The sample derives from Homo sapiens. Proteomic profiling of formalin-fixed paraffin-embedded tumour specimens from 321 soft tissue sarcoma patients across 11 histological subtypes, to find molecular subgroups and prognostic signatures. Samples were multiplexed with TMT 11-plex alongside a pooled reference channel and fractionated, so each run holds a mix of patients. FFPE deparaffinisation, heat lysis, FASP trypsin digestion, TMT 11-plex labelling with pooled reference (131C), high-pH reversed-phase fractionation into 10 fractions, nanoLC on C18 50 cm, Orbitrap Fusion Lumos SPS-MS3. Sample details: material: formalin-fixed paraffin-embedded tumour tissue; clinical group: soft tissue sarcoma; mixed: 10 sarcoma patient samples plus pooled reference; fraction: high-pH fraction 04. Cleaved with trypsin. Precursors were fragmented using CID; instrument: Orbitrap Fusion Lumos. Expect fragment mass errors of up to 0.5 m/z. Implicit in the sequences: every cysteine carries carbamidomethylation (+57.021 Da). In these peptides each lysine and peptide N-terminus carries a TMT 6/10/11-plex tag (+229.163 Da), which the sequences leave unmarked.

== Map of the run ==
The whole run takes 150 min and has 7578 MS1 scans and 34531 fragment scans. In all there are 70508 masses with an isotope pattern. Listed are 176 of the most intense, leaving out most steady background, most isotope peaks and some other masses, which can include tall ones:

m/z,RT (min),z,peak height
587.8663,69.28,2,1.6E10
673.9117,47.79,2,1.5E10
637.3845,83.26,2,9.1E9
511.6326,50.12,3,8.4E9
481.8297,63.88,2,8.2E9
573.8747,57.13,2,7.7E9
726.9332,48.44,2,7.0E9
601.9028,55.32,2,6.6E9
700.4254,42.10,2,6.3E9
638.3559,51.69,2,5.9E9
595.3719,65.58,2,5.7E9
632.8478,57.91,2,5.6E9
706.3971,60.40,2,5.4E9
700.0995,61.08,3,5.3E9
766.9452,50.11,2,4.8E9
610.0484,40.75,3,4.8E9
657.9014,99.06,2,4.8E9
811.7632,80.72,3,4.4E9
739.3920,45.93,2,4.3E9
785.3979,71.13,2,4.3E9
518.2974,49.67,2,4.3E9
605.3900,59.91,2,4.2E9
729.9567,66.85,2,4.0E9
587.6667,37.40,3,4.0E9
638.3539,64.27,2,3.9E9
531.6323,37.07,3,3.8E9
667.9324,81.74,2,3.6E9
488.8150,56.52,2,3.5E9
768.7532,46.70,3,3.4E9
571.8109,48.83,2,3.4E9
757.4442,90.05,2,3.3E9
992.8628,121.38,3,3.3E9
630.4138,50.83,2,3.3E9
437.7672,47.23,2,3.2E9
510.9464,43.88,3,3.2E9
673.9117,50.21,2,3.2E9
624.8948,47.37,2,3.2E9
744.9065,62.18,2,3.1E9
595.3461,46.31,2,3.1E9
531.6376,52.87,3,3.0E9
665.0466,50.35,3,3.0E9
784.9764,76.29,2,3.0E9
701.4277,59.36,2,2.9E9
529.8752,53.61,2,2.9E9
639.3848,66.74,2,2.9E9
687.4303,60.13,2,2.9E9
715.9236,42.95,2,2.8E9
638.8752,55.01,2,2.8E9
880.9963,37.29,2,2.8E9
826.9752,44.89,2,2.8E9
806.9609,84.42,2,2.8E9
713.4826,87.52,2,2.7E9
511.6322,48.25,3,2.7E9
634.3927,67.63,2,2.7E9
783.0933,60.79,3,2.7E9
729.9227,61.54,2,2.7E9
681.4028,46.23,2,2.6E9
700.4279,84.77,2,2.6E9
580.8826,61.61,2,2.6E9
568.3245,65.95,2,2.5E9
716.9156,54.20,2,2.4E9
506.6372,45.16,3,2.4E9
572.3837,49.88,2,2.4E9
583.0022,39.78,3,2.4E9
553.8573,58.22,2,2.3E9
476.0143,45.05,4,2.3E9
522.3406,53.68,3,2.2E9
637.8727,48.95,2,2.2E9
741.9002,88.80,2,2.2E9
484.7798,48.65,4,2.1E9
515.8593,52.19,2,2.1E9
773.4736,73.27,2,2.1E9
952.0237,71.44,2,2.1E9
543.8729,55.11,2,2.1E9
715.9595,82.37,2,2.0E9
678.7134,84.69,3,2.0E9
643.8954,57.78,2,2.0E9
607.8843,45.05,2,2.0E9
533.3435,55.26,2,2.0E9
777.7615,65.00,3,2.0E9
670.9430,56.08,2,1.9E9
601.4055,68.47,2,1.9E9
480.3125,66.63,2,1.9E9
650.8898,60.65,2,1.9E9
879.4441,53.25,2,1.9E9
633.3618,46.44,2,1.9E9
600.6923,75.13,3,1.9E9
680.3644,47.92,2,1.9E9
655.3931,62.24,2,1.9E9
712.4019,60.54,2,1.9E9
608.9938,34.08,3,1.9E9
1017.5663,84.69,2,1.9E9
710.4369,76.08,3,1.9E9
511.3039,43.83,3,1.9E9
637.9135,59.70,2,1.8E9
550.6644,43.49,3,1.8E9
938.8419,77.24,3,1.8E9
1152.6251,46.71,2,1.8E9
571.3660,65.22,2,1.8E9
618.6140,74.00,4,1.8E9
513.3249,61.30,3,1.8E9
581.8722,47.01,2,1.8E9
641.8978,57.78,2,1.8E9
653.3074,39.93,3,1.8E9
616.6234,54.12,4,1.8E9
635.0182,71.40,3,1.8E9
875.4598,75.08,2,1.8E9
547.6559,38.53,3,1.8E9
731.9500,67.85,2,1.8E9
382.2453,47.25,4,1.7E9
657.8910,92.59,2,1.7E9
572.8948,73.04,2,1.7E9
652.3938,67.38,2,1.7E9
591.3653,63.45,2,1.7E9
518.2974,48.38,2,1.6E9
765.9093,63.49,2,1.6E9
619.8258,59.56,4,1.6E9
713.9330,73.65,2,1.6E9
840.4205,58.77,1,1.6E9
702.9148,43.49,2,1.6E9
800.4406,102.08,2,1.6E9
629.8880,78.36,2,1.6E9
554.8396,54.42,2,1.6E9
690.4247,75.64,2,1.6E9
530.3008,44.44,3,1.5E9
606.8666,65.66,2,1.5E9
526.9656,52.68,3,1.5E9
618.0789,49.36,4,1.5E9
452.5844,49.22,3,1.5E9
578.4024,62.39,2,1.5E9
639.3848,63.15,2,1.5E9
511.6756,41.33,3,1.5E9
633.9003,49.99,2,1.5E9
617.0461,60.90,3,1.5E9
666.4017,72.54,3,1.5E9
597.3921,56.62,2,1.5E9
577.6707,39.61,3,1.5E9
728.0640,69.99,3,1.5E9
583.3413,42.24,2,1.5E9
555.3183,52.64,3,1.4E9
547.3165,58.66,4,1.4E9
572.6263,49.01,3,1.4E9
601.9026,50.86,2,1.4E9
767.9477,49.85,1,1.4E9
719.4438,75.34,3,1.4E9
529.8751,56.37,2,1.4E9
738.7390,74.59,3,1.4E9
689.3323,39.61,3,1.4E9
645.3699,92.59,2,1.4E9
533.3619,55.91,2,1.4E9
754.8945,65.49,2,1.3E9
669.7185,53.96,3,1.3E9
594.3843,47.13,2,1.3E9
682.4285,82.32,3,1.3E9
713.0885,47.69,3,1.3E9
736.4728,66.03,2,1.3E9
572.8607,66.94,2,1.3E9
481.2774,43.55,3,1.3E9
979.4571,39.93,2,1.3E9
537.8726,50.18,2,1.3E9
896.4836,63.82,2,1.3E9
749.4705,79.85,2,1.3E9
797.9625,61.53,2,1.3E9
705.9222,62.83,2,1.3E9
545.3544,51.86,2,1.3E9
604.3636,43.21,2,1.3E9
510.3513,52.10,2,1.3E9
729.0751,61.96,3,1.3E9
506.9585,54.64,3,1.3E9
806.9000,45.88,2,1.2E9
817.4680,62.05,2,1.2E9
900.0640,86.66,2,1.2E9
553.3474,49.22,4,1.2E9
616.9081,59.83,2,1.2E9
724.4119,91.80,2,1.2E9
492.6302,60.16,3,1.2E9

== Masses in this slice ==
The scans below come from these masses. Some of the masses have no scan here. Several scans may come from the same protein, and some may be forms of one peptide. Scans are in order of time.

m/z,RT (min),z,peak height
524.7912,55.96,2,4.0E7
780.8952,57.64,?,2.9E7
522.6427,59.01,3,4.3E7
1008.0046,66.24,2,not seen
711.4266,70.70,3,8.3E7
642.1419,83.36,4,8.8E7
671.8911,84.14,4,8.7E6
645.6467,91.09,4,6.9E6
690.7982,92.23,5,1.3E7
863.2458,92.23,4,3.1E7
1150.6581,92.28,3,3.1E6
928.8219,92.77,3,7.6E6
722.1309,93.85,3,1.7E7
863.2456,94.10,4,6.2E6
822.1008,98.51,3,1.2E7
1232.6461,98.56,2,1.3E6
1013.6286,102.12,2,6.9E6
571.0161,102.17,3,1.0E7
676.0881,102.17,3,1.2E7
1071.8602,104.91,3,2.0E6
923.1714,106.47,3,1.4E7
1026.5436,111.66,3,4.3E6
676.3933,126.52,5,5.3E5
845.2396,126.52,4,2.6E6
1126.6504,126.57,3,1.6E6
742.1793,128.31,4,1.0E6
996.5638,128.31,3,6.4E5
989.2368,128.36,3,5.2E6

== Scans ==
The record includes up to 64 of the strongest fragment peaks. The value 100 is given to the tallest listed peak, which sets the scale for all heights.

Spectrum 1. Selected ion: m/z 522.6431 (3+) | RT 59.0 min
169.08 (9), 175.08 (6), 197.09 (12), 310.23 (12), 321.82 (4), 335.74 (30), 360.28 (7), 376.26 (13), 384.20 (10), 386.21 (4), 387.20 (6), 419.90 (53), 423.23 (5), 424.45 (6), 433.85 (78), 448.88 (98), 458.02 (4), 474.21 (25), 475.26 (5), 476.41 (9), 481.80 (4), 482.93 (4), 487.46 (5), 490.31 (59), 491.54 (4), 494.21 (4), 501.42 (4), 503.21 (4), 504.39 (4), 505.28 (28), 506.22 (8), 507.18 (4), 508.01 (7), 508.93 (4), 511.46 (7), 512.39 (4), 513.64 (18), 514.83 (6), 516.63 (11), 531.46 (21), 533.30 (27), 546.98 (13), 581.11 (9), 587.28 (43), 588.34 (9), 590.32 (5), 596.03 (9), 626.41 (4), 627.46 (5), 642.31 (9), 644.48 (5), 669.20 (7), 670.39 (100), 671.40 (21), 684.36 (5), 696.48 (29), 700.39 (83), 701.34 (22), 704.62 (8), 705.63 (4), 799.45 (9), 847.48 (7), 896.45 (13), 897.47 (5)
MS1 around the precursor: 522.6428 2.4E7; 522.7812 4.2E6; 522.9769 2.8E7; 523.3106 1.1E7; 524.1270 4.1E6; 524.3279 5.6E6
Top candidate: GVFHPVIISPDR
ID confidence: 99%
What each peak is: y(1) = 175.08, b(4)++ = 335.74, b(5)++ = 384.20, b(2) = 386.21, y(3) = 387.20, b(6)++ = 433.85, y(8)++ = 448.88, y(4) = 474.21, y(4) iso1 = 475.26, b(7)++ = 490.31, a(3) = 505.28, precursor-H2O+++ = 516.63, b(3) = 533.30, b(8)++ = 546.98, y(5) = 587.28, y(5) iso1 = 588.34, b(9)++ = 590.32, b(4) = 670.39, b(4) iso1 = 671.40, b(11)++ = 696.48, y(6) = 700.39, y(6) iso1 = 701.34, y(7) = 799.45, y(8) = 896.45, y(8) iso1 = 897.47

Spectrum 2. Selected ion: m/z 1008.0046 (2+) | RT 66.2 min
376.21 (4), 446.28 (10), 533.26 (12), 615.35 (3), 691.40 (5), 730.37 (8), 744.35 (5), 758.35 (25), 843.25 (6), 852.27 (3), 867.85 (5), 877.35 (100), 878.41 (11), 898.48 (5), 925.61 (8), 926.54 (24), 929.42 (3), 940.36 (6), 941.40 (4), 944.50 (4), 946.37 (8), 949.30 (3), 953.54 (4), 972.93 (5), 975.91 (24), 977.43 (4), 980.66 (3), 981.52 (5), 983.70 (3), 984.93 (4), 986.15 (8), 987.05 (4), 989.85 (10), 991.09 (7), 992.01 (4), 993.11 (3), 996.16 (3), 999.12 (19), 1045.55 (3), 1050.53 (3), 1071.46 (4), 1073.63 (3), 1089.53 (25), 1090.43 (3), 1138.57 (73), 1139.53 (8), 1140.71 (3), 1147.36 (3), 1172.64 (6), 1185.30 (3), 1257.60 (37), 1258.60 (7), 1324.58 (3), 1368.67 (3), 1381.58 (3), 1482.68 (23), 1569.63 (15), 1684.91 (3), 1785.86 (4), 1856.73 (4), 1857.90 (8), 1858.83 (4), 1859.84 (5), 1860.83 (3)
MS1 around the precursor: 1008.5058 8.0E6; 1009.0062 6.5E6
Top candidate: SESPQPAPDWGSQRPF
ID confidence: 99%
What each peak is: b(2) = 446.28, b(3) = 533.26, y(6) = 691.40, a(5) = 730.37, b(5) = 758.35, y(7) = 877.35, y(7) iso1 = 878.41, a(7) = 898.48, b(7) = 926.54, precursor-H2O++ = 999.12, y(9)-H2O = 1071.46, y(9) = 1089.53, y(9) iso1 = 1090.43, b(9) = 1138.57, b(9) iso1 = 1139.53, y(11) = 1257.60, y(11) iso1 = 1258.60, b(10) = 1324.58, y(12)-NH3 = 1368.67, b(11) = 1381.58, y(13) = 1482.68, y(14) = 1569.63

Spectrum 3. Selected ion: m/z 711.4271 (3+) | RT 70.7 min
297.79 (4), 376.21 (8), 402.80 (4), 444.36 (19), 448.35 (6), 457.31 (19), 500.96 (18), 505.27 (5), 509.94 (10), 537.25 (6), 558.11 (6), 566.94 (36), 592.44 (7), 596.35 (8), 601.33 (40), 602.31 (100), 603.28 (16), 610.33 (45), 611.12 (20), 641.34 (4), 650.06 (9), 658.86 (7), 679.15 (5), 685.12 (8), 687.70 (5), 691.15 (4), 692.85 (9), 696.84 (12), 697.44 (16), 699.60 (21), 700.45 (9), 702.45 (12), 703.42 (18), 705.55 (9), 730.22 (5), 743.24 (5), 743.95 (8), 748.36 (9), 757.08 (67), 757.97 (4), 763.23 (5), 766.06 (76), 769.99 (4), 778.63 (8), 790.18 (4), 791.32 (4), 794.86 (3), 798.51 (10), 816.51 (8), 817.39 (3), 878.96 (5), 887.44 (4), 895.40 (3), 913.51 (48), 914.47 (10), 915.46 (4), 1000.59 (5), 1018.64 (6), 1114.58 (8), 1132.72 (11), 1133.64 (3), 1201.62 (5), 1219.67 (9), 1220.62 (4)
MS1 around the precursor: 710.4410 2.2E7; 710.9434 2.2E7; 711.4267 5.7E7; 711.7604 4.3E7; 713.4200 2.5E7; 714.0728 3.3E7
Top candidate: GLHGPLTLNSPLTPEK
ID confidence: 99%
What each peak is: b(4)++ = 297.79, y(1) = 376.21, b(6)++ = 402.80, y(6)++ = 457.31, y(7)++ or b(8)-H2O++ = 500.96, y(2) = 505.27, b(8)++ = 509.94, b(3) = 537.25, b(9)++ = 566.94, b(10)-H2O++ = 601.33, y(3) = 602.31, y(3) iso1 = 603.28, b(10)++ = 610.33, b(11)-H2O++ = 650.06, b(11)++ = 658.86, y(4) = 703.42, precursor-H2O+++ = 705.55, b(13)-H2O++ = 757.08, b(13)++ = 766.06, y(12)++ = 769.99, y(13)++ or y(5)-H2O = 798.51, y(5) = 816.51, y(5) iso1 = 817.39, b(15)++ = 878.96, b(7)-H2O = 887.44, y(6) = 913.51, y(6) iso1 = 914.47, b(8) = 1018.64, b(9) = 1132.72, b(9) iso1 = 1133.64, b(10)-H2O = 1201.62, b(10) = 1219.67, b(10) iso1 = 1220.62

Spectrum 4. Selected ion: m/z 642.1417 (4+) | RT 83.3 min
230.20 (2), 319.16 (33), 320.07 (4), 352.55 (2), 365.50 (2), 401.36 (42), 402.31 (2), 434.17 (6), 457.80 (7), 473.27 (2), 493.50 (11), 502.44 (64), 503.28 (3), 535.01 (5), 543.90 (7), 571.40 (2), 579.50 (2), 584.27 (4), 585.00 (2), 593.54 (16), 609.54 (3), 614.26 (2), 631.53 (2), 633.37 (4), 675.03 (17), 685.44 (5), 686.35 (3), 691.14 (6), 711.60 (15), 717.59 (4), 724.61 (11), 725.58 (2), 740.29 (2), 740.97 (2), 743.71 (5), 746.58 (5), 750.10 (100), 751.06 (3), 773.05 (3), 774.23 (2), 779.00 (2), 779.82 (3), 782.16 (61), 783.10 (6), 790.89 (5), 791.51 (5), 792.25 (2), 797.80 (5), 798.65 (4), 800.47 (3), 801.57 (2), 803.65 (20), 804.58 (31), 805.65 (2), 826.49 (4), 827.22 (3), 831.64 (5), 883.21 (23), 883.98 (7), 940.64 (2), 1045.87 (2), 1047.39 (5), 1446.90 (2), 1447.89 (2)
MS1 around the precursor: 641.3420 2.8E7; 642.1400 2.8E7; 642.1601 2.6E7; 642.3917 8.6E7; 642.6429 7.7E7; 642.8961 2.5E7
Top candidate: VKDLATVYVDVLKDSGR
ID confidence: 99%
What each peak is: y(3) = 319.16, b(3)++ = 401.36, y(4) = 434.17, b(4)++ = 457.80, b(5)++ = 493.50, y(7)++ = 502.44, b(6)++ = 543.90, b(7)++ = 593.54, y(9)++ = 609.54, b(8)++ = 675.03, y(10)++ = 691.14, b(13)+++ = 711.60, b(9)++ = 724.61, y(16)+++ = 746.58, b(14)+++ = 750.10, b(10)++ = 782.16, y(12)++ = 790.89, y(5) = 791.51, y(13)++ = 826.49, b(11)++ = 831.64, y(14)++ = 883.21, b(9) = 1447.89

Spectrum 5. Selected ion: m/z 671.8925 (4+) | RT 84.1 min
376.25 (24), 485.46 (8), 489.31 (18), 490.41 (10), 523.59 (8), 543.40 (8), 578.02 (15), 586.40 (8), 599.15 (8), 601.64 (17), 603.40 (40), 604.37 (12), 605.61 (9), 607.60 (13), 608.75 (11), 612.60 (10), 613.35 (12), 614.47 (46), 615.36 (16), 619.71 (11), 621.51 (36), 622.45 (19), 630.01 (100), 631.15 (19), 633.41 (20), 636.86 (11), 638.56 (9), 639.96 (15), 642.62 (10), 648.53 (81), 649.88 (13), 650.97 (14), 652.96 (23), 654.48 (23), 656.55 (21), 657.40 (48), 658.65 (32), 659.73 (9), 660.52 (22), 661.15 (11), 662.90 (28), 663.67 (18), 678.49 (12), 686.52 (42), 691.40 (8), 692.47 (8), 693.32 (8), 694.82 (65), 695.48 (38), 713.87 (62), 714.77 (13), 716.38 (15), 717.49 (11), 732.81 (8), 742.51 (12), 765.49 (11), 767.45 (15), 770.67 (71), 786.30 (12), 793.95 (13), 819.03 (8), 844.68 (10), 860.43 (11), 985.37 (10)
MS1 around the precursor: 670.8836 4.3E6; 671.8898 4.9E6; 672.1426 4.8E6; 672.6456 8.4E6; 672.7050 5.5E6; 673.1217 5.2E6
Top candidate: DYVSQFEGSALGKQLNLK
ID confidence: 99%
What each peak is: y(1) = 376.25, b(6)++ = 485.46, y(2) = 489.31, y(3)-NH3 = 586.40, y(3) = 603.40, y(3) iso1 = 604.37, y(7)++ = 630.01, b(10)-H2O++ = 648.53, b(10)++ = 657.40, y(8)++ = 686.52, b(11)++ = 713.87, y(4) = 716.38, b(12)++ = 742.51, y(10)++ = 765.49, y(11)++ = 793.95, y(5) = 844.68

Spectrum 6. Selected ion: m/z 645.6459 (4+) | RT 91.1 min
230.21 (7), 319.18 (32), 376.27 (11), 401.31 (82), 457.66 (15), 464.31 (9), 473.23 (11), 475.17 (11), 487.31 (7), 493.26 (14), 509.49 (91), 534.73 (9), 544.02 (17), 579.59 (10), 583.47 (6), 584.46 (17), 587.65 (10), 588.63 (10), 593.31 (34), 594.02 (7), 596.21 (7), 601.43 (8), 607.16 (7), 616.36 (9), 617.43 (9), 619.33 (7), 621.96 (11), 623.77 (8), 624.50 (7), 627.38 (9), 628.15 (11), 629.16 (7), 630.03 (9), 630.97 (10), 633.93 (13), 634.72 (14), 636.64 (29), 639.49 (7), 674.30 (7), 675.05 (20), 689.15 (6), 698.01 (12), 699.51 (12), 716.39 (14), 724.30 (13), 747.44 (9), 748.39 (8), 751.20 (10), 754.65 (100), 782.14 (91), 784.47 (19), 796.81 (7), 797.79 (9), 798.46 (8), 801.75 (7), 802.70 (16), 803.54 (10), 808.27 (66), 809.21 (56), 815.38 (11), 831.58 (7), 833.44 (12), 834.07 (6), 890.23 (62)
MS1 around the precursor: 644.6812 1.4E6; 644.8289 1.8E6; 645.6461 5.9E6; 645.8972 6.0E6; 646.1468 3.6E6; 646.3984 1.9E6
Top candidate: unassigned

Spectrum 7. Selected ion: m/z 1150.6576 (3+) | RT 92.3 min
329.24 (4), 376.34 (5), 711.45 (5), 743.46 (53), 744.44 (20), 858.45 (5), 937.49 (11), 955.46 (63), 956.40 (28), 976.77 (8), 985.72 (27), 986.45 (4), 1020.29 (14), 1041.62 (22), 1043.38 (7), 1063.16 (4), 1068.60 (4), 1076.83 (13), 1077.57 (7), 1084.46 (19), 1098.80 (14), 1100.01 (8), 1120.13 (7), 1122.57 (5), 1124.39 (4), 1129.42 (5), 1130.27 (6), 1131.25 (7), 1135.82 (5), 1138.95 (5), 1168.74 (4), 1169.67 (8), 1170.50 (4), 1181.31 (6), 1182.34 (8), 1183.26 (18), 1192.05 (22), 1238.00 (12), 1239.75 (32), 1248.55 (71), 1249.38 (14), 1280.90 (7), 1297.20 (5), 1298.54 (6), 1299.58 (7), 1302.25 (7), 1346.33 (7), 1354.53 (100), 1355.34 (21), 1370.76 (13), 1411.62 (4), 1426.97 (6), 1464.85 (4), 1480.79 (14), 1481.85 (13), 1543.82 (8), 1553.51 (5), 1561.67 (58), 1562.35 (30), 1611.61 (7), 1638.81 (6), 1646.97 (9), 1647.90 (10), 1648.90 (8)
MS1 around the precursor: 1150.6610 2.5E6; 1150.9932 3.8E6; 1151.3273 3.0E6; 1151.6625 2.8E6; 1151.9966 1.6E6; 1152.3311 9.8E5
Top candidate: VPTAIHQLYLDSNKIETIPN[+0.9840]GYFK
ID confidence: 98%
What each peak is: b(1) = 329.24, y(1) = 376.34, b(5) = 711.45, y(4) = 743.46, y(4) iso1 = 744.44, y(5) = 858.45, y(6)-H2O = 937.49, y(6) = 955.46, y(6) iso1 = 956.40, y(13)++ = 985.72, b(14)++ = 1020.29, y(23)+++ = 1041.62, y(14)++ = 1043.38, y(7) = 1068.60, b(15)++ = 1076.83, y(8) = 1169.67, y(8) iso1 = 1170.50, y(16)++ = 1181.31, b(17)++ = 1192.05, y(17)++ = 1238.00, b(18)++ = 1248.55, y(9) = 1298.54, b(20)++ = 1354.53, y(10) = 1411.62, y(20)++ = 1426.97, b(11) = 1480.79, b(11) iso1 = 1481.85, y(23)++ = 1561.67

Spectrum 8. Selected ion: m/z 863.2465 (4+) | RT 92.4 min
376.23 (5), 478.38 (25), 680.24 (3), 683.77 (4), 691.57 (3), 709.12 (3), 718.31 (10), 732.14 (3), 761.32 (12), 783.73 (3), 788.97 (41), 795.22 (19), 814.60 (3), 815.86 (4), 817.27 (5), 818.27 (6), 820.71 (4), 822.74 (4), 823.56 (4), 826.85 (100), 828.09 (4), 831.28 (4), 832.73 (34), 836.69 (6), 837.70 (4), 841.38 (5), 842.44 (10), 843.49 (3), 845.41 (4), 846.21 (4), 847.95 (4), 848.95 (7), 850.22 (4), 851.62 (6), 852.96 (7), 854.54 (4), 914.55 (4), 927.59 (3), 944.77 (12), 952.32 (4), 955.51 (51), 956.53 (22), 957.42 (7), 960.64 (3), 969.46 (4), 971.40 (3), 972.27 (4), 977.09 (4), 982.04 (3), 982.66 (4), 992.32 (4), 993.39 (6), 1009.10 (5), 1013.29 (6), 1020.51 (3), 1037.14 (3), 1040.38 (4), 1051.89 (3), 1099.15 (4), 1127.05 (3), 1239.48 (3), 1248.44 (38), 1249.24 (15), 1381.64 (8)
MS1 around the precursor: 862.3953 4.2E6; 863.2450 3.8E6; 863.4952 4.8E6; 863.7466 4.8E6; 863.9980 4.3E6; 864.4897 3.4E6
Top candidate: VPTAIHQLYLDSNKIETIPN[+0.9840]GYFK
ID confidence: 20%
Lower-ranked matches: VEFLPVHWHSSLGGDATGVDRNIKK (confidence 5%)
Another sequence also explains some of the peaks.
What each peak is (first sequence): y(1) = 376.23, y(6)++ = 478.38, b(15)+++ = 718.31, b(16)+++ = 761.32, b(17)-H2O+++ = 788.97, b(17)+++ = 795.22, b(18)+++ or b(13)-H2O++ = 832.73, y(6) = 955.51, y(6) iso1 = 956.53, b(18)++ = 1248.44

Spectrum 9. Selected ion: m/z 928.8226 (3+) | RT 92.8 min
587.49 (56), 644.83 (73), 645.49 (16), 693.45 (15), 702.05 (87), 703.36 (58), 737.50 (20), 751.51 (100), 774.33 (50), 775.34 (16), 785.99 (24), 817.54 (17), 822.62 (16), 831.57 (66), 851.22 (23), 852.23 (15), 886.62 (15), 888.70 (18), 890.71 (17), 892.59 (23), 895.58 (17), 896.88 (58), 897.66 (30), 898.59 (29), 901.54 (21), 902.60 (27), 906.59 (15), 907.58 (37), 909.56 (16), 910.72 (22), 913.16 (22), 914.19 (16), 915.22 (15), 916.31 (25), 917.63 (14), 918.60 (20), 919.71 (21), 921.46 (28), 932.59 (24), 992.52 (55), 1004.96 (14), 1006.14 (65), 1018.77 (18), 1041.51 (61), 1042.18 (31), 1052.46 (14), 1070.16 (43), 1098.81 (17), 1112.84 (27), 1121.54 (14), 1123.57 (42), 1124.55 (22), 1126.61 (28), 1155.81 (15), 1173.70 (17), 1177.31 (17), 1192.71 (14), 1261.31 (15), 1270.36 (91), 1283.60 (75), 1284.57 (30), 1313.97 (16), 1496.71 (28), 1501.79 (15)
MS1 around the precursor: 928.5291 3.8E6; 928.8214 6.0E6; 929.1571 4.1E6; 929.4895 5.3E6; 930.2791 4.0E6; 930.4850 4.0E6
Top candidate: unknown

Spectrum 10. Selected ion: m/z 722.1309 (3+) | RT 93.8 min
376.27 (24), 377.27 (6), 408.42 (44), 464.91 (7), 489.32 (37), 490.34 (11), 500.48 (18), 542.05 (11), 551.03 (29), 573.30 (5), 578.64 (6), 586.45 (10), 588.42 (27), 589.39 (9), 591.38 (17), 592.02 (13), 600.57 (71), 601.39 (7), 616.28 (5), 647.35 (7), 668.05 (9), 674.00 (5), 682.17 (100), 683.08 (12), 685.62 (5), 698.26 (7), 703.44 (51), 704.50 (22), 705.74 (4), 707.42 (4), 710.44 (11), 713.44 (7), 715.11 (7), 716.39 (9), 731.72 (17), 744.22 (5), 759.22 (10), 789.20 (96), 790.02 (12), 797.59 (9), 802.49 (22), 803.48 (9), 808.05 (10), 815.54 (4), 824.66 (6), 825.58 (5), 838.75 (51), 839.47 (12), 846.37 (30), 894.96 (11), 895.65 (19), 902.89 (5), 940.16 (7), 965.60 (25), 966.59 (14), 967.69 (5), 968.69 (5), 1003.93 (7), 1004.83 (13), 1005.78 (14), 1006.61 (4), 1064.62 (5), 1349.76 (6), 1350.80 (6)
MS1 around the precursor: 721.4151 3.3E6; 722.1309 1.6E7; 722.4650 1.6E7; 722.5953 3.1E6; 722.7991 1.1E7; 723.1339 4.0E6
Top candidate: unassigned

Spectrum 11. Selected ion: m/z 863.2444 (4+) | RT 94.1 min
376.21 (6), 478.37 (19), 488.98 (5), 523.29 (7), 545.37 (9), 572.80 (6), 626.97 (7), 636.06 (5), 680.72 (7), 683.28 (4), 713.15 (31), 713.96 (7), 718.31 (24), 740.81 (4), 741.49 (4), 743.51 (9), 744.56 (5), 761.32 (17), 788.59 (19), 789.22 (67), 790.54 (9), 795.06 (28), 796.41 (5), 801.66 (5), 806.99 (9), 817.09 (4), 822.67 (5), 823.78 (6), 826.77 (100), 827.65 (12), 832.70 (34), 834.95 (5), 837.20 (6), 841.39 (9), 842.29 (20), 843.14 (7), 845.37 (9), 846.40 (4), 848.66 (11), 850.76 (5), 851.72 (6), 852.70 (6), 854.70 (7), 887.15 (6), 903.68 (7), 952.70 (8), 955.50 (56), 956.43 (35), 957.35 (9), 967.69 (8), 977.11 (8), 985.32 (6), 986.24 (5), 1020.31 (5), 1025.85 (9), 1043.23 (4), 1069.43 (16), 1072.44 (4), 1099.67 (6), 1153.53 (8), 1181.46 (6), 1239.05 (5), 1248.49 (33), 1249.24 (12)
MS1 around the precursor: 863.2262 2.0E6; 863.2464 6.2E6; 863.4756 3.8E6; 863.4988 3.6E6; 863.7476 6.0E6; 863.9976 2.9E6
Same neutral mass as scan 7, in a different charge state, but 2 min later. Recurring here: scan 7's b(14)++, b(18)++, y(1), y(4), y(6), y(14)++ and y(16)++.
Top candidate: VPTAIHQLYLDSNKIETIPN[+0.9840]GYFK
ID confidence: 95%
What each peak is: y(1) = 376.21, y(6)++ = 478.37, b(7)++ = 488.98, y(2) = 523.29, b(8)++ = 545.37, b(9)++ = 626.97, b(15)+++ = 718.31, y(4) = 743.51, b(16)+++ = 761.32, b(17)+++ = 795.06, b(18)+++ or b(13)-H2O++ = 832.70, b(13)++ or y(5)-NH3 = 841.39, b(6) = 848.66, y(6) = 955.50, y(6) iso1 = 956.43, b(14)++ = 1020.31, b(23)+++ = 1025.85, y(14)++ = 1043.23, y(15)++ = 1099.67, y(16)++ = 1181.46, b(18)++ = 1248.49

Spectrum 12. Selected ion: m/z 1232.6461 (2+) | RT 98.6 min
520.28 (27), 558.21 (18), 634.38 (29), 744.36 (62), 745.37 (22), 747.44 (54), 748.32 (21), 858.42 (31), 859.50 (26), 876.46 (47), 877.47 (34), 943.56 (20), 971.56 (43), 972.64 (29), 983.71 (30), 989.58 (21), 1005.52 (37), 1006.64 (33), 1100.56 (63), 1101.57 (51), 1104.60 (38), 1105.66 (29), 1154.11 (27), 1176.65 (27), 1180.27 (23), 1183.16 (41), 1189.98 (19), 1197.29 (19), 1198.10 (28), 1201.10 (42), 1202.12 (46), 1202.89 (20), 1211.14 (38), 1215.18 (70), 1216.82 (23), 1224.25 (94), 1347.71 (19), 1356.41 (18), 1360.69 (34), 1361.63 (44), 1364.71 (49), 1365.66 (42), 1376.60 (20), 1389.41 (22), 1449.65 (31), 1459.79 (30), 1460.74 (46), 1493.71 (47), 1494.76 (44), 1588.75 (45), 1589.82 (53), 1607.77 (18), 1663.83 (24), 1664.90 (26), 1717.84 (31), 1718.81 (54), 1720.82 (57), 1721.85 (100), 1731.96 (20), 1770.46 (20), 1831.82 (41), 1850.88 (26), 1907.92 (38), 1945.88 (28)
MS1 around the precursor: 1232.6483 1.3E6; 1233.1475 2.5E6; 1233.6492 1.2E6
Top candidate: VAGTGEGGLEEMVEELNSGK
ID confidence: 99%
What each peak is: y(3) = 520.28, b(4) = 558.21, y(4) = 634.38, b(6) = 744.36, b(6) iso1 = 745.37, y(5) = 747.44, y(5) iso1 = 748.32, b(8) = 858.42, y(6) = 876.46, a(9) = 943.56, b(9) = 971.56, b(9) iso1 = 972.64, y(7) = 1005.52, b(10) = 1100.56, b(10) iso1 = 1101.57, y(8) = 1104.60, y(8) iso1 = 1105.66, y(10)-NH3 = 1347.71, b(12) = 1360.69, y(10) = 1364.71, y(10) iso1 = 1365.66, b(13) = 1459.79, y(11) = 1493.71, y(11) iso1 = 1494.76, b(14) = 1588.75, y(13) = 1663.83, y(13) iso1 = 1664.90, b(15) = 1717.84, y(14) = 1720.82

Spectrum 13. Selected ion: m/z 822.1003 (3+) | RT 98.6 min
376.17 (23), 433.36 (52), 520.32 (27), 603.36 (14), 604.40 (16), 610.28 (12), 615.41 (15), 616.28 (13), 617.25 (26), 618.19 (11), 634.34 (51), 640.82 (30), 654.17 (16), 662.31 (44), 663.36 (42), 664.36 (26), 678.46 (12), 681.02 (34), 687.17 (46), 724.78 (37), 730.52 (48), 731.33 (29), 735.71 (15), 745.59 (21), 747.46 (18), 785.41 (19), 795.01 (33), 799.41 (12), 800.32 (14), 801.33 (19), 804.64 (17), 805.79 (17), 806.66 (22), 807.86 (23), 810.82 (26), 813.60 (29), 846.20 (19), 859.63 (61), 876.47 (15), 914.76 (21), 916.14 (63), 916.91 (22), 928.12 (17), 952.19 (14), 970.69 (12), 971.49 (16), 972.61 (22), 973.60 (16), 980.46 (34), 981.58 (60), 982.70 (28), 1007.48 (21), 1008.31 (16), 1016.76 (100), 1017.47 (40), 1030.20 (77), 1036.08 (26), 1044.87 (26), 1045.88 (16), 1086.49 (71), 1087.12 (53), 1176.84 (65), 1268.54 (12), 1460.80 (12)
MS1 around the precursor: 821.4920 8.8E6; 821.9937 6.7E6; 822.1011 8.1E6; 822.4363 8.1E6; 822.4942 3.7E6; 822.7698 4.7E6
Same neutral mass as scan 12, at another charge and at about the same time. Recurring here: that scan's b(9), y(3), y(4) and y(6).
Top candidate: VAGTGEGGLEEMVEELNSGK
ID confidence: 99%
What each peak is: y(1) = 376.17, y(2) = 433.36, y(3) = 520.32, b(5) or b(11)++ = 615.41, y(4)-NH3 = 617.25, y(4)-NH3 iso1 = 618.19, y(4) = 634.34, b(12)++ = 681.02, b(13)++ = 730.52, y(5) or y(11)++ = 747.46, b(14)++ = 795.01, b(7) = 801.33, b(15)++ = 859.63, y(6) = 876.47, b(16)++ = 916.14, b(9) = 971.49, b(18)-H2O++ = 1007.48, b(18)++ = 1016.76, b(19)-H2O++ = 1036.08, b(19)++ = 1044.87

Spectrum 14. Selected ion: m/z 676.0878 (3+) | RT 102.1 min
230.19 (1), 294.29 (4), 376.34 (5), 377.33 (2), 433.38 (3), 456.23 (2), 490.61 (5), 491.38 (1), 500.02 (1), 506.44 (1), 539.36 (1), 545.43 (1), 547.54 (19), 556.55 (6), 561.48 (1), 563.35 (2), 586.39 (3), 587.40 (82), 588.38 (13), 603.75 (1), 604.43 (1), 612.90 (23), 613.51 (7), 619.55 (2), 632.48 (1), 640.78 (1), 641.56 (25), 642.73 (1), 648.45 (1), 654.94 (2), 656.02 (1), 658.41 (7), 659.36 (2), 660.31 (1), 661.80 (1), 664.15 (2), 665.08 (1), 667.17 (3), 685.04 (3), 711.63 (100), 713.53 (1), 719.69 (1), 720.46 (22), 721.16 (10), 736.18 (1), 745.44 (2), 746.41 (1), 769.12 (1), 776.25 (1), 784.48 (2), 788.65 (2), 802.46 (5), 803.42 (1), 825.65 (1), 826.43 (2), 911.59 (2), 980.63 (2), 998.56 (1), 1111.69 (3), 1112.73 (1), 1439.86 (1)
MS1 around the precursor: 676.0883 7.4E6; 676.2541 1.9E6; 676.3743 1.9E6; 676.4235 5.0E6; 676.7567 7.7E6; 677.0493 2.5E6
Top candidate: LILNEVSLLGSAPGGK
ID confidence: 99%
What each peak is: y(4)++ = 294.29, y(1) = 376.34, y(2) = 433.38, b(8)-H2O++ = 547.54, b(8)++ = 556.55, y(4) = 587.40, y(4) iso1 = 588.38, b(9)++ = 612.90, b(10)++ = 641.56, y(5) = 658.41, y(5) iso1 = 659.36, b(11)++ = 685.04, b(12)-H2O++ = 711.63, b(12)++ or y(13)-H2O++ = 720.46, y(7)-H2O = 784.48, b(14)-H2O++ = 788.65, y(7) = 802.46, y(7) iso1 = 803.42, b(6) = 911.59, b(7)-H2O = 980.63, b(8) = 1111.69, b(8) iso1 = 1112.73

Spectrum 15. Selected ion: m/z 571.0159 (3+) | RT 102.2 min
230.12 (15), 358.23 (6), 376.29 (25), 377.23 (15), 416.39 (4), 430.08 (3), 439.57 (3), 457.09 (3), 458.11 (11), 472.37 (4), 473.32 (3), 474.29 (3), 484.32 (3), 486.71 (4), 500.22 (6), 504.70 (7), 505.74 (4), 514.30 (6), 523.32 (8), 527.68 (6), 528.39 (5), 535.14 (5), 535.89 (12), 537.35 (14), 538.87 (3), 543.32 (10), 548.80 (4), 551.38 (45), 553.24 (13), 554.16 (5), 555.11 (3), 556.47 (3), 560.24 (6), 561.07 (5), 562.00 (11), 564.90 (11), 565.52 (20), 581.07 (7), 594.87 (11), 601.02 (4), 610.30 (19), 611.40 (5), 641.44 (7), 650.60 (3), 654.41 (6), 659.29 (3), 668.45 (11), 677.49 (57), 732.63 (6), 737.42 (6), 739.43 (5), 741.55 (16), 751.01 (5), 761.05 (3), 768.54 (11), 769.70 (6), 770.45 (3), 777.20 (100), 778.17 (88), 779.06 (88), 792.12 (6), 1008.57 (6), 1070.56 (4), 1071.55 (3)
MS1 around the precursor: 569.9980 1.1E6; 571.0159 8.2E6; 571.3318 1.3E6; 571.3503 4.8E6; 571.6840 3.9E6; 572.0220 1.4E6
Top candidate: QGLLPVLESFK plus a sodium ion in place of a proton (+21.982 Da), site not determined
ID confidence: 90%
What each peak is: y(1) = 376.29, y(2) = 523.32, b(3) = 528.39, y(7)++ = 535.89, b(8)++ = 551.38, b(9)++ = 594.87, y(3) = 610.30, y(3) iso1 = 611.40, b(4) = 641.44, b(10)++ or y(10)-H2O++ = 668.45, y(10)++ = 677.49, y(7) = 1070.56, y(7) iso1 = 1071.55

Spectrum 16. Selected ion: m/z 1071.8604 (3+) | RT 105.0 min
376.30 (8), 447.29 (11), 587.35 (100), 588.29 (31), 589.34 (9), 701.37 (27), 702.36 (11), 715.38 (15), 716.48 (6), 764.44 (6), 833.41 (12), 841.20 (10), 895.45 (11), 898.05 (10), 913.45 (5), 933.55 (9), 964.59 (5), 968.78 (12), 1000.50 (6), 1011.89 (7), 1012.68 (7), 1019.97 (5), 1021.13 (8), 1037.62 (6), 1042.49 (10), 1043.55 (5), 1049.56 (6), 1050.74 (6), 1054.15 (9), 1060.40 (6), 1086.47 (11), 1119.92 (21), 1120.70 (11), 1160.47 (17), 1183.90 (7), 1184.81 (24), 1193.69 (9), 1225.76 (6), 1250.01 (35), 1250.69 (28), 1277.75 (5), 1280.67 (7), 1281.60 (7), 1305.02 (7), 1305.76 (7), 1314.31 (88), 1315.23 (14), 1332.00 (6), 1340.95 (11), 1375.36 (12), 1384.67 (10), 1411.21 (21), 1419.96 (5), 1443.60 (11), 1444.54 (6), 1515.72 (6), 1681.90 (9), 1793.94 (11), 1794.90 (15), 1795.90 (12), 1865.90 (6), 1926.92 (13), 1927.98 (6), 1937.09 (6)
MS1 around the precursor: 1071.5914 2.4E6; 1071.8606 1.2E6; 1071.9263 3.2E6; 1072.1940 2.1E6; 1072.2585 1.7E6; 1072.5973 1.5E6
Top candidate: MVEYEEAQAYADDNSLLFMETSAK
ID confidence: 90%
What each peak is: y(1) = 376.30, y(2) = 447.29, y(5) = 764.44, y(6) = 895.45, b(15)-H2O++ = 964.59, b(16)-H2O++ = 1021.13, y(7) = 1042.49, y(7) iso1 = 1043.55, b(17)++ = 1086.47, b(18)++ = 1160.47, b(19)++ = 1225.76, y(9)-H2O = 1250.69, b(9) = 1280.67, b(9) iso1 = 1281.60, b(21)++ = 1340.95, b(22)-H2O++ = 1375.36, b(23)++ = 1419.96, b(10) = 1443.60, b(10) iso1 = 1444.54, y(13)-H2O = 1681.90

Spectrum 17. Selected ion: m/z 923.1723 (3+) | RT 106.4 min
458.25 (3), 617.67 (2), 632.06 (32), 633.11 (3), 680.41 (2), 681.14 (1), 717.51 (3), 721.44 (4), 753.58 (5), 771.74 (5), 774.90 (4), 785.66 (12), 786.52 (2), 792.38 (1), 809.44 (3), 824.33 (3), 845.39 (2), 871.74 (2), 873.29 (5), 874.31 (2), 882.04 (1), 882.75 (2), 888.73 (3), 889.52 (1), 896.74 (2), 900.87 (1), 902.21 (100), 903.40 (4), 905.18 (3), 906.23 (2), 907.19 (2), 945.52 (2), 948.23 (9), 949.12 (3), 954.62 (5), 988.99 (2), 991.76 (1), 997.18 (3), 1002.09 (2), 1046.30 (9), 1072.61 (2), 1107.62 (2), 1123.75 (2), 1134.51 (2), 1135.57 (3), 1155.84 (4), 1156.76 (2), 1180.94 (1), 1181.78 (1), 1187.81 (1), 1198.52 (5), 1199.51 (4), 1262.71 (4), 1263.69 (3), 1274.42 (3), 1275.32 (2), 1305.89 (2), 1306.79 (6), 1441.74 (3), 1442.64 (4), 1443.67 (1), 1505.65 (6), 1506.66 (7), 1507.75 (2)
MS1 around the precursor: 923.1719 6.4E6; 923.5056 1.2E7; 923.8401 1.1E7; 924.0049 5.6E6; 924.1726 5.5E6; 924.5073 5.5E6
Top candidate: LDGNYLKPPIPLDLMM[+15.9949]CFR
ID confidence: 50%
Lower-ranked matches: LDGNYLKPPIPLDLM[+15.9949]MCFR (confidence 40%)
The doubt is over which residue is modified.
What each peak is (first sequence): b(2) = 458.25, b(7)++ = 632.06, y(12)++ = 753.58, b(10)++ = 785.66, b(5) = 792.38, y(6) = 873.29, y(6) iso1 = 874.31, b(13)++ = 948.23, y(9) = 1198.52, y(9) iso1 = 1199.51, b(7) = 1262.71, b(7) iso1 = 1263.69, y(12) = 1505.65, y(12) iso1 = 1506.66

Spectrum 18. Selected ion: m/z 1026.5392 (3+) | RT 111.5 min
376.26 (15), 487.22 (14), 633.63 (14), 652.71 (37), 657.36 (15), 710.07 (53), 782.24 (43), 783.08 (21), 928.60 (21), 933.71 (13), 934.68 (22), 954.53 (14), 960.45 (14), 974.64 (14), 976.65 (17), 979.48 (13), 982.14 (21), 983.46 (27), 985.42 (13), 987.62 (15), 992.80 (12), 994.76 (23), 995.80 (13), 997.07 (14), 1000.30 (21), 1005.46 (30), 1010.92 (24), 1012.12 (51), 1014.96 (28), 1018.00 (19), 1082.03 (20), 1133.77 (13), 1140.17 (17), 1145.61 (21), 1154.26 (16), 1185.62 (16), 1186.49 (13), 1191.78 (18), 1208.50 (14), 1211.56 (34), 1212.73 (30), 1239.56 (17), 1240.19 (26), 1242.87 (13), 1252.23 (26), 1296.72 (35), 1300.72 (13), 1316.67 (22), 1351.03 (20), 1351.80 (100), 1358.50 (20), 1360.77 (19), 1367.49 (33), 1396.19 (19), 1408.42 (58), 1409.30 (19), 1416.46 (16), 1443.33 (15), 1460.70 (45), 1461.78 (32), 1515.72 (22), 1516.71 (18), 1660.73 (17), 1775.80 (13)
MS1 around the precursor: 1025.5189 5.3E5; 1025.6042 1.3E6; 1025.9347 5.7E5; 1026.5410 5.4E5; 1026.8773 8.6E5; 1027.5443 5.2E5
Top candidate: EQLGPVTQEFWDN[+0.9840]LEKETEGLR
ID confidence: 80%
What each peak is: b(2) = 487.22, y(9)++ = 652.71, b(4) = 657.36, y(10)++ = 710.07, b(7) = 954.53, b(9) or y(18)++ = 1211.56, y(19)++ = 1239.56, b(17)++ = 1252.23, b(19)++ = 1367.49, b(20)++ = 1396.19, b(21)-H2O++ = 1443.33

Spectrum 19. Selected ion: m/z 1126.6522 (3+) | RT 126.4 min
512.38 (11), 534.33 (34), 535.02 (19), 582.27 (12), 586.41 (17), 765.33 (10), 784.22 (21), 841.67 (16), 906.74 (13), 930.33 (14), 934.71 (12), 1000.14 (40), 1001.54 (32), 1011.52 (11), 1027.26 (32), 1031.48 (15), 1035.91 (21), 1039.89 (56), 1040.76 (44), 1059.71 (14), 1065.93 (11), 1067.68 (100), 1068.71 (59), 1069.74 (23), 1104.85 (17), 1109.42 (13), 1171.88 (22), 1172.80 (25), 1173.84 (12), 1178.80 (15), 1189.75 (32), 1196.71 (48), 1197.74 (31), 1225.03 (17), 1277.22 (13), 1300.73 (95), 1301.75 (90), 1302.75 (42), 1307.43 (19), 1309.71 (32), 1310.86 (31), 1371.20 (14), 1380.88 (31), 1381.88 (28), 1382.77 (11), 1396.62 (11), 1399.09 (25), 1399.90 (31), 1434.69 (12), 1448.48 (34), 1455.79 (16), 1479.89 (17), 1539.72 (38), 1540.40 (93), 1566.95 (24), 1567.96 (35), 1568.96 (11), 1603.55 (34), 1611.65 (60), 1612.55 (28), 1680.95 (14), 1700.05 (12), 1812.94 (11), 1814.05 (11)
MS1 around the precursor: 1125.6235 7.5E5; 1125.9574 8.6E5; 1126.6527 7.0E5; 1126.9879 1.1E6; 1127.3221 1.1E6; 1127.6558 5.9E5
Top candidate: APALGGSFAGLEPMGLLWALEPEKPLVR
ID confidence: 90%
What each peak is: y(7)++ = 534.33, b(4) = 582.27, b(11)++ = 586.41, b(14)++ or b(7)-H2O = 765.33, y(11)++ or b(15)-H2O++ = 784.22, y(5) = 841.67, b(17)++ = 906.74, b(9) = 1001.54, y(16)++ = 1039.89, y(7) = 1067.68, y(7) iso1 = 1068.71, y(8)-H2O = 1178.80, y(8) = 1196.71, y(8) iso1 = 1197.74, y(20)++ = 1225.03, b(12) = 1300.73, b(12) iso1 = 1301.75, y(9) = 1309.71, y(9) iso1 = 1310.86, y(10) = 1380.88, y(10) iso1 = 1381.88, y(24)++ = 1399.09, y(25)++ = 1455.79, y(27)++ = 1539.72, y(11) = 1566.95

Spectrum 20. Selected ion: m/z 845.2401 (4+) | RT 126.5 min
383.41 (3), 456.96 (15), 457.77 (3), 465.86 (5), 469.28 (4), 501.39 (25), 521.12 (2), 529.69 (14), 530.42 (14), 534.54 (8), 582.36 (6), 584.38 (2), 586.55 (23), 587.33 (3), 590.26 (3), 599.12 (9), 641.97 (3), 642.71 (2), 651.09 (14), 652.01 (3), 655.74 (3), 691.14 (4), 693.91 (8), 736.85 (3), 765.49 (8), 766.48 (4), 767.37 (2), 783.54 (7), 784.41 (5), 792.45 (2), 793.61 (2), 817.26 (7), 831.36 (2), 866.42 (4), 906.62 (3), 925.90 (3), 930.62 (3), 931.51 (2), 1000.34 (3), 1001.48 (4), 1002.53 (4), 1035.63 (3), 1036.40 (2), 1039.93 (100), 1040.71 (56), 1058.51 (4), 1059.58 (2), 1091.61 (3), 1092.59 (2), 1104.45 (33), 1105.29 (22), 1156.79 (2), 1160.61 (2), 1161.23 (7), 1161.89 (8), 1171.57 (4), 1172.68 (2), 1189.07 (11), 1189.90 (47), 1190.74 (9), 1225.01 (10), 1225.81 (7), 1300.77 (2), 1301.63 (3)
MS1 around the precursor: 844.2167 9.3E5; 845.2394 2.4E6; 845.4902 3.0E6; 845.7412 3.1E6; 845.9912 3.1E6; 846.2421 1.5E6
Same neutral mass as scan 19, in a different charge state and at about the same time. Recurring here: that scan's b(4), b(9), b(11)++, b(12), b(17)++, y(7)++, y(16)++ and y(20)++.
Top candidate: APALGGSFAGLEPMGLLWALEPEKPLVR
ID confidence: 90%
What each peak is: b(3) = 469.28, b(9)++ = 501.39, y(7)++ = 534.54, b(4) = 582.36, b(11)++ = 586.55, y(8)++ = 599.12, b(12)++ = 651.09, b(7) = 783.54, b(17)++ = 906.62, b(8) = 930.62, b(8) iso1 = 931.51, b(9) = 1001.48, y(16)++ = 1039.93, b(10) = 1058.51, b(10) iso1 = 1059.58, b(20)++ = 1091.61, y(17)++ = 1104.45, b(11) = 1171.57, b(11) iso1 = 1172.68, y(19)++ = 1189.07, y(20)++ = 1225.01, b(12) = 1300.77

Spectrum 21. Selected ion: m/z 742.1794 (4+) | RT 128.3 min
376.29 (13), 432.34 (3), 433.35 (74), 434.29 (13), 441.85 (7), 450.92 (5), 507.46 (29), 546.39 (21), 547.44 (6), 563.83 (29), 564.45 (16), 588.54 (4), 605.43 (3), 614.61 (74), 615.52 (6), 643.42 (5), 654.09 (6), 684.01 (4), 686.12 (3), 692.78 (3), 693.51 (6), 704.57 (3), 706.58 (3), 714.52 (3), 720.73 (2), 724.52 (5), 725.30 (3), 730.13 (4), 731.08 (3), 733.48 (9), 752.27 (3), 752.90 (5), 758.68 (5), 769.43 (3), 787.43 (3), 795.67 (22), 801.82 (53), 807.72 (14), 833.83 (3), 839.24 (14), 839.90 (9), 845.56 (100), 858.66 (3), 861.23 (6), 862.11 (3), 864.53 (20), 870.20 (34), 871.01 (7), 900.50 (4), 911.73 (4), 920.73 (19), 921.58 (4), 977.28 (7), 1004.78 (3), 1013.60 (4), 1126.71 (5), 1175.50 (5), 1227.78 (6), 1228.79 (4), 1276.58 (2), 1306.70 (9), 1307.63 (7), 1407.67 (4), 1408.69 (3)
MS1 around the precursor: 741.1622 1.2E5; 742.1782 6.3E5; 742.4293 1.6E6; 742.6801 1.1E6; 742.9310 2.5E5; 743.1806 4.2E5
Top candidate: VTNVGSLLLTPQENESLFTFLGK
ID confidence: 99%
What each peak is: y(1) = 376.29, y(2) = 433.35, y(2) iso1 = 434.29, b(8)++ = 507.46, y(3) = 546.39, y(3) iso1 = 547.44, b(9)++ = 563.83, b(10)++ = 614.61, b(4) = 643.42, y(4) = 693.51, b(6)-H2O = 769.43, b(6) = 787.43, b(14)-H2O++ or b(14)-NH3++ = 839.90, y(13)++ = 870.20, b(7) = 900.50, y(14)++ = 920.73, y(15)++ = 977.28, b(8) = 1013.60, b(9) = 1126.71, b(10) = 1227.78, b(10) iso1 = 1228.79, b(11)-H2O = 1306.70, b(11)-H2O iso1 = 1307.63

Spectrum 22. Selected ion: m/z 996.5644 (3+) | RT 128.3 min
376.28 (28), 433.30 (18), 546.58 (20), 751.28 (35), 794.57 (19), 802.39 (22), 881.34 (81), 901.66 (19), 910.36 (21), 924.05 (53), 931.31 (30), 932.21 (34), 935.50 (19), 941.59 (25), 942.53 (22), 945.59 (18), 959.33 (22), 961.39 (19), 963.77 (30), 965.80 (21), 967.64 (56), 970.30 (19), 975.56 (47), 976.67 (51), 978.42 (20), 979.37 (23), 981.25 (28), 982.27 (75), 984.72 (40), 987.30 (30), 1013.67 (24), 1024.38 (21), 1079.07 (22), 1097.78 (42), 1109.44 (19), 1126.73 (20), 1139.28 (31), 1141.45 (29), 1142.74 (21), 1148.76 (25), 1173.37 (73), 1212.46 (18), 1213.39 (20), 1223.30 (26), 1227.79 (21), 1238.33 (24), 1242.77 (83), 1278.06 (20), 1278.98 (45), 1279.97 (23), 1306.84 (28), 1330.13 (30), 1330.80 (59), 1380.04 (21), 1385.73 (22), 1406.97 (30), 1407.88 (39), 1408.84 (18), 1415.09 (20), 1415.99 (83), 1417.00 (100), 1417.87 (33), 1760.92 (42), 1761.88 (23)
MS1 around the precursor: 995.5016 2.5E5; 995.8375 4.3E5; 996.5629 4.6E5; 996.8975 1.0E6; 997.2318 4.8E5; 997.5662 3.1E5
Compared with scan 21, the neutral mass is about 21.98 Da heavier. The peaks in common include that scan's b(8), b(9), b(10), y(1), y(2) and y(3). Shifted by that mass, divided by the ion's charge: that scan's y(13)++ to 881.34, y(14)++ to 931.31.
Top candidate: VTNVGSLLLTPQENESLFTFLGK and a sodium ion in place of a proton (+21.982 Da), position not fixed by the fragments
ID confidence: 90%
What each peak is: y(1) = 376.28, y(2) = 433.30, y(3) = 546.58, y(5) = 794.57, y(13)++ = 881.34, b(15)++ = 924.05, y(14)++ = 931.31, y(6) = 941.59, b(16)++ = 967.64, b(8) = 1013.67, b(17)++ = 1024.38, b(18)++ = 1097.78, b(9) = 1126.73, b(19)-H2O++ = 1139.28, y(8) = 1141.45, y(19)++ = 1173.37, b(10) = 1227.79, b(21)++ = 1278.06, b(22)++ or b(11)-H2O = 1306.84, y(22)++ = 1330.13, y(10) = 1406.97, y(13) = 1760.92, y(13) iso1 = 1761.88

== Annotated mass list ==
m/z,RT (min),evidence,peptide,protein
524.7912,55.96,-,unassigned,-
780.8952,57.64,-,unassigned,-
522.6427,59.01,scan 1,GVFHPVIISPDR,AOX1
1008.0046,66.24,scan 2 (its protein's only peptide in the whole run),SESPQPAPDWGSQRPF,HAX1 (rests on one peptide)
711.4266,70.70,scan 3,GLHGPLTLNSPLTPEK,AOX1
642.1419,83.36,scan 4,VKDLATVYVDVLKDSGR,APOA1
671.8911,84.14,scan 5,DYVSQFEGSALGKQLNLK,APOA1
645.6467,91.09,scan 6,unassigned,-
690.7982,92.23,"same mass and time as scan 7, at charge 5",VPTAIHQLYLDSNKIETIPN[+0.9840]GYFK,PRELP
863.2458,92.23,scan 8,VPTAIHQLYLDSNKIETIPN[+0.9840]GYFK (only a guess),"PRELP, if the peptide is right"
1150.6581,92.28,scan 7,VPTAIHQLYLDSNKIETIPN[+0.9840]GYFK,PRELP
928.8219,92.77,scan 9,unassigned,-
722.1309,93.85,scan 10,unassigned,-
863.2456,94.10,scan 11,VPTAIHQLYLDSNKIETIPN[+0.9840]GYFK,PRELP
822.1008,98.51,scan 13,VAGTGEGGLEEMVEELNSGK,DBNL
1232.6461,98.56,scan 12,VAGTGEGGLEEMVEELNSGK,DBNL
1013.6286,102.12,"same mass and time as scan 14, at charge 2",LILNEVSLLGSAPGGK,AOX1
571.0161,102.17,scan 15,"QGLLPVLESFK and a sodium ion in place of a proton (+21.982 Da), position not fixed by the fragments",APOA1
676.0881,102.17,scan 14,LILNEVSLLGSAPGGK,AOX1
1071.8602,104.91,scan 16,MVEYEEAQAYADDNSLLFMETSAK,RAB5B
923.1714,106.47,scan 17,LDGNYLKPPIPLDLMM[+15.9949]CFR (site uncertain),PRELP
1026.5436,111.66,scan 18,EQLGPVTQEFWDN[+0.9840]LEKETEGLR (uncertain),"APOA1, if the peptide is right"
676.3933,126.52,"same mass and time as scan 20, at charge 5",APALGGSFAGLEPMGLLWALEPEKPLVR,ACOT1 (or a close relative)
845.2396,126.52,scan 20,APALGGSFAGLEPMGLLWALEPEKPLVR,ACOT1 (or a close relative)
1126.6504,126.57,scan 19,APALGGSFAGLEPMGLLWALEPEKPLVR,ACOT1 (or a close relative)
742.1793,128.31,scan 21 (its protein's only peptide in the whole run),VTNVGSLLLTPQENESLFTFLGK,WASL (rests on one peptide)
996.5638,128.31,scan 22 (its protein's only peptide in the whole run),VTNVGSLLLTPQENESLFTFLGK with a sodium ion in place of a proton (+21.982 Da) (unlocalised),WASL (rests on one peptide)
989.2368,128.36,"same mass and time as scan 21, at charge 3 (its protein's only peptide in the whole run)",VTNVGSLLLTPQENESLFTFLGK,WASL (rests on one peptide)

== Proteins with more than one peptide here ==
- Scans 1, 3 and 14: 3 peptides of Aldehyde oxidase (AOX1, Q06278). These scans cover residues 279-290, 496-511 and 1295-1310 of its 1338 residues.
- Scans 4, 5 and 15: 3 peptides of Apolipoprotein A-I (APOA1, P02647). These scans cover residues 35-69 and 240-250 of its 267 residues. Scan 18 may belong here too.
- Scans 7, 11 and 17: 2 peptides of Prolargin (PRELP, P51888). These scans cover residues 240-263 and 357-375 of its 382 residues. Scan 8 may belong here too.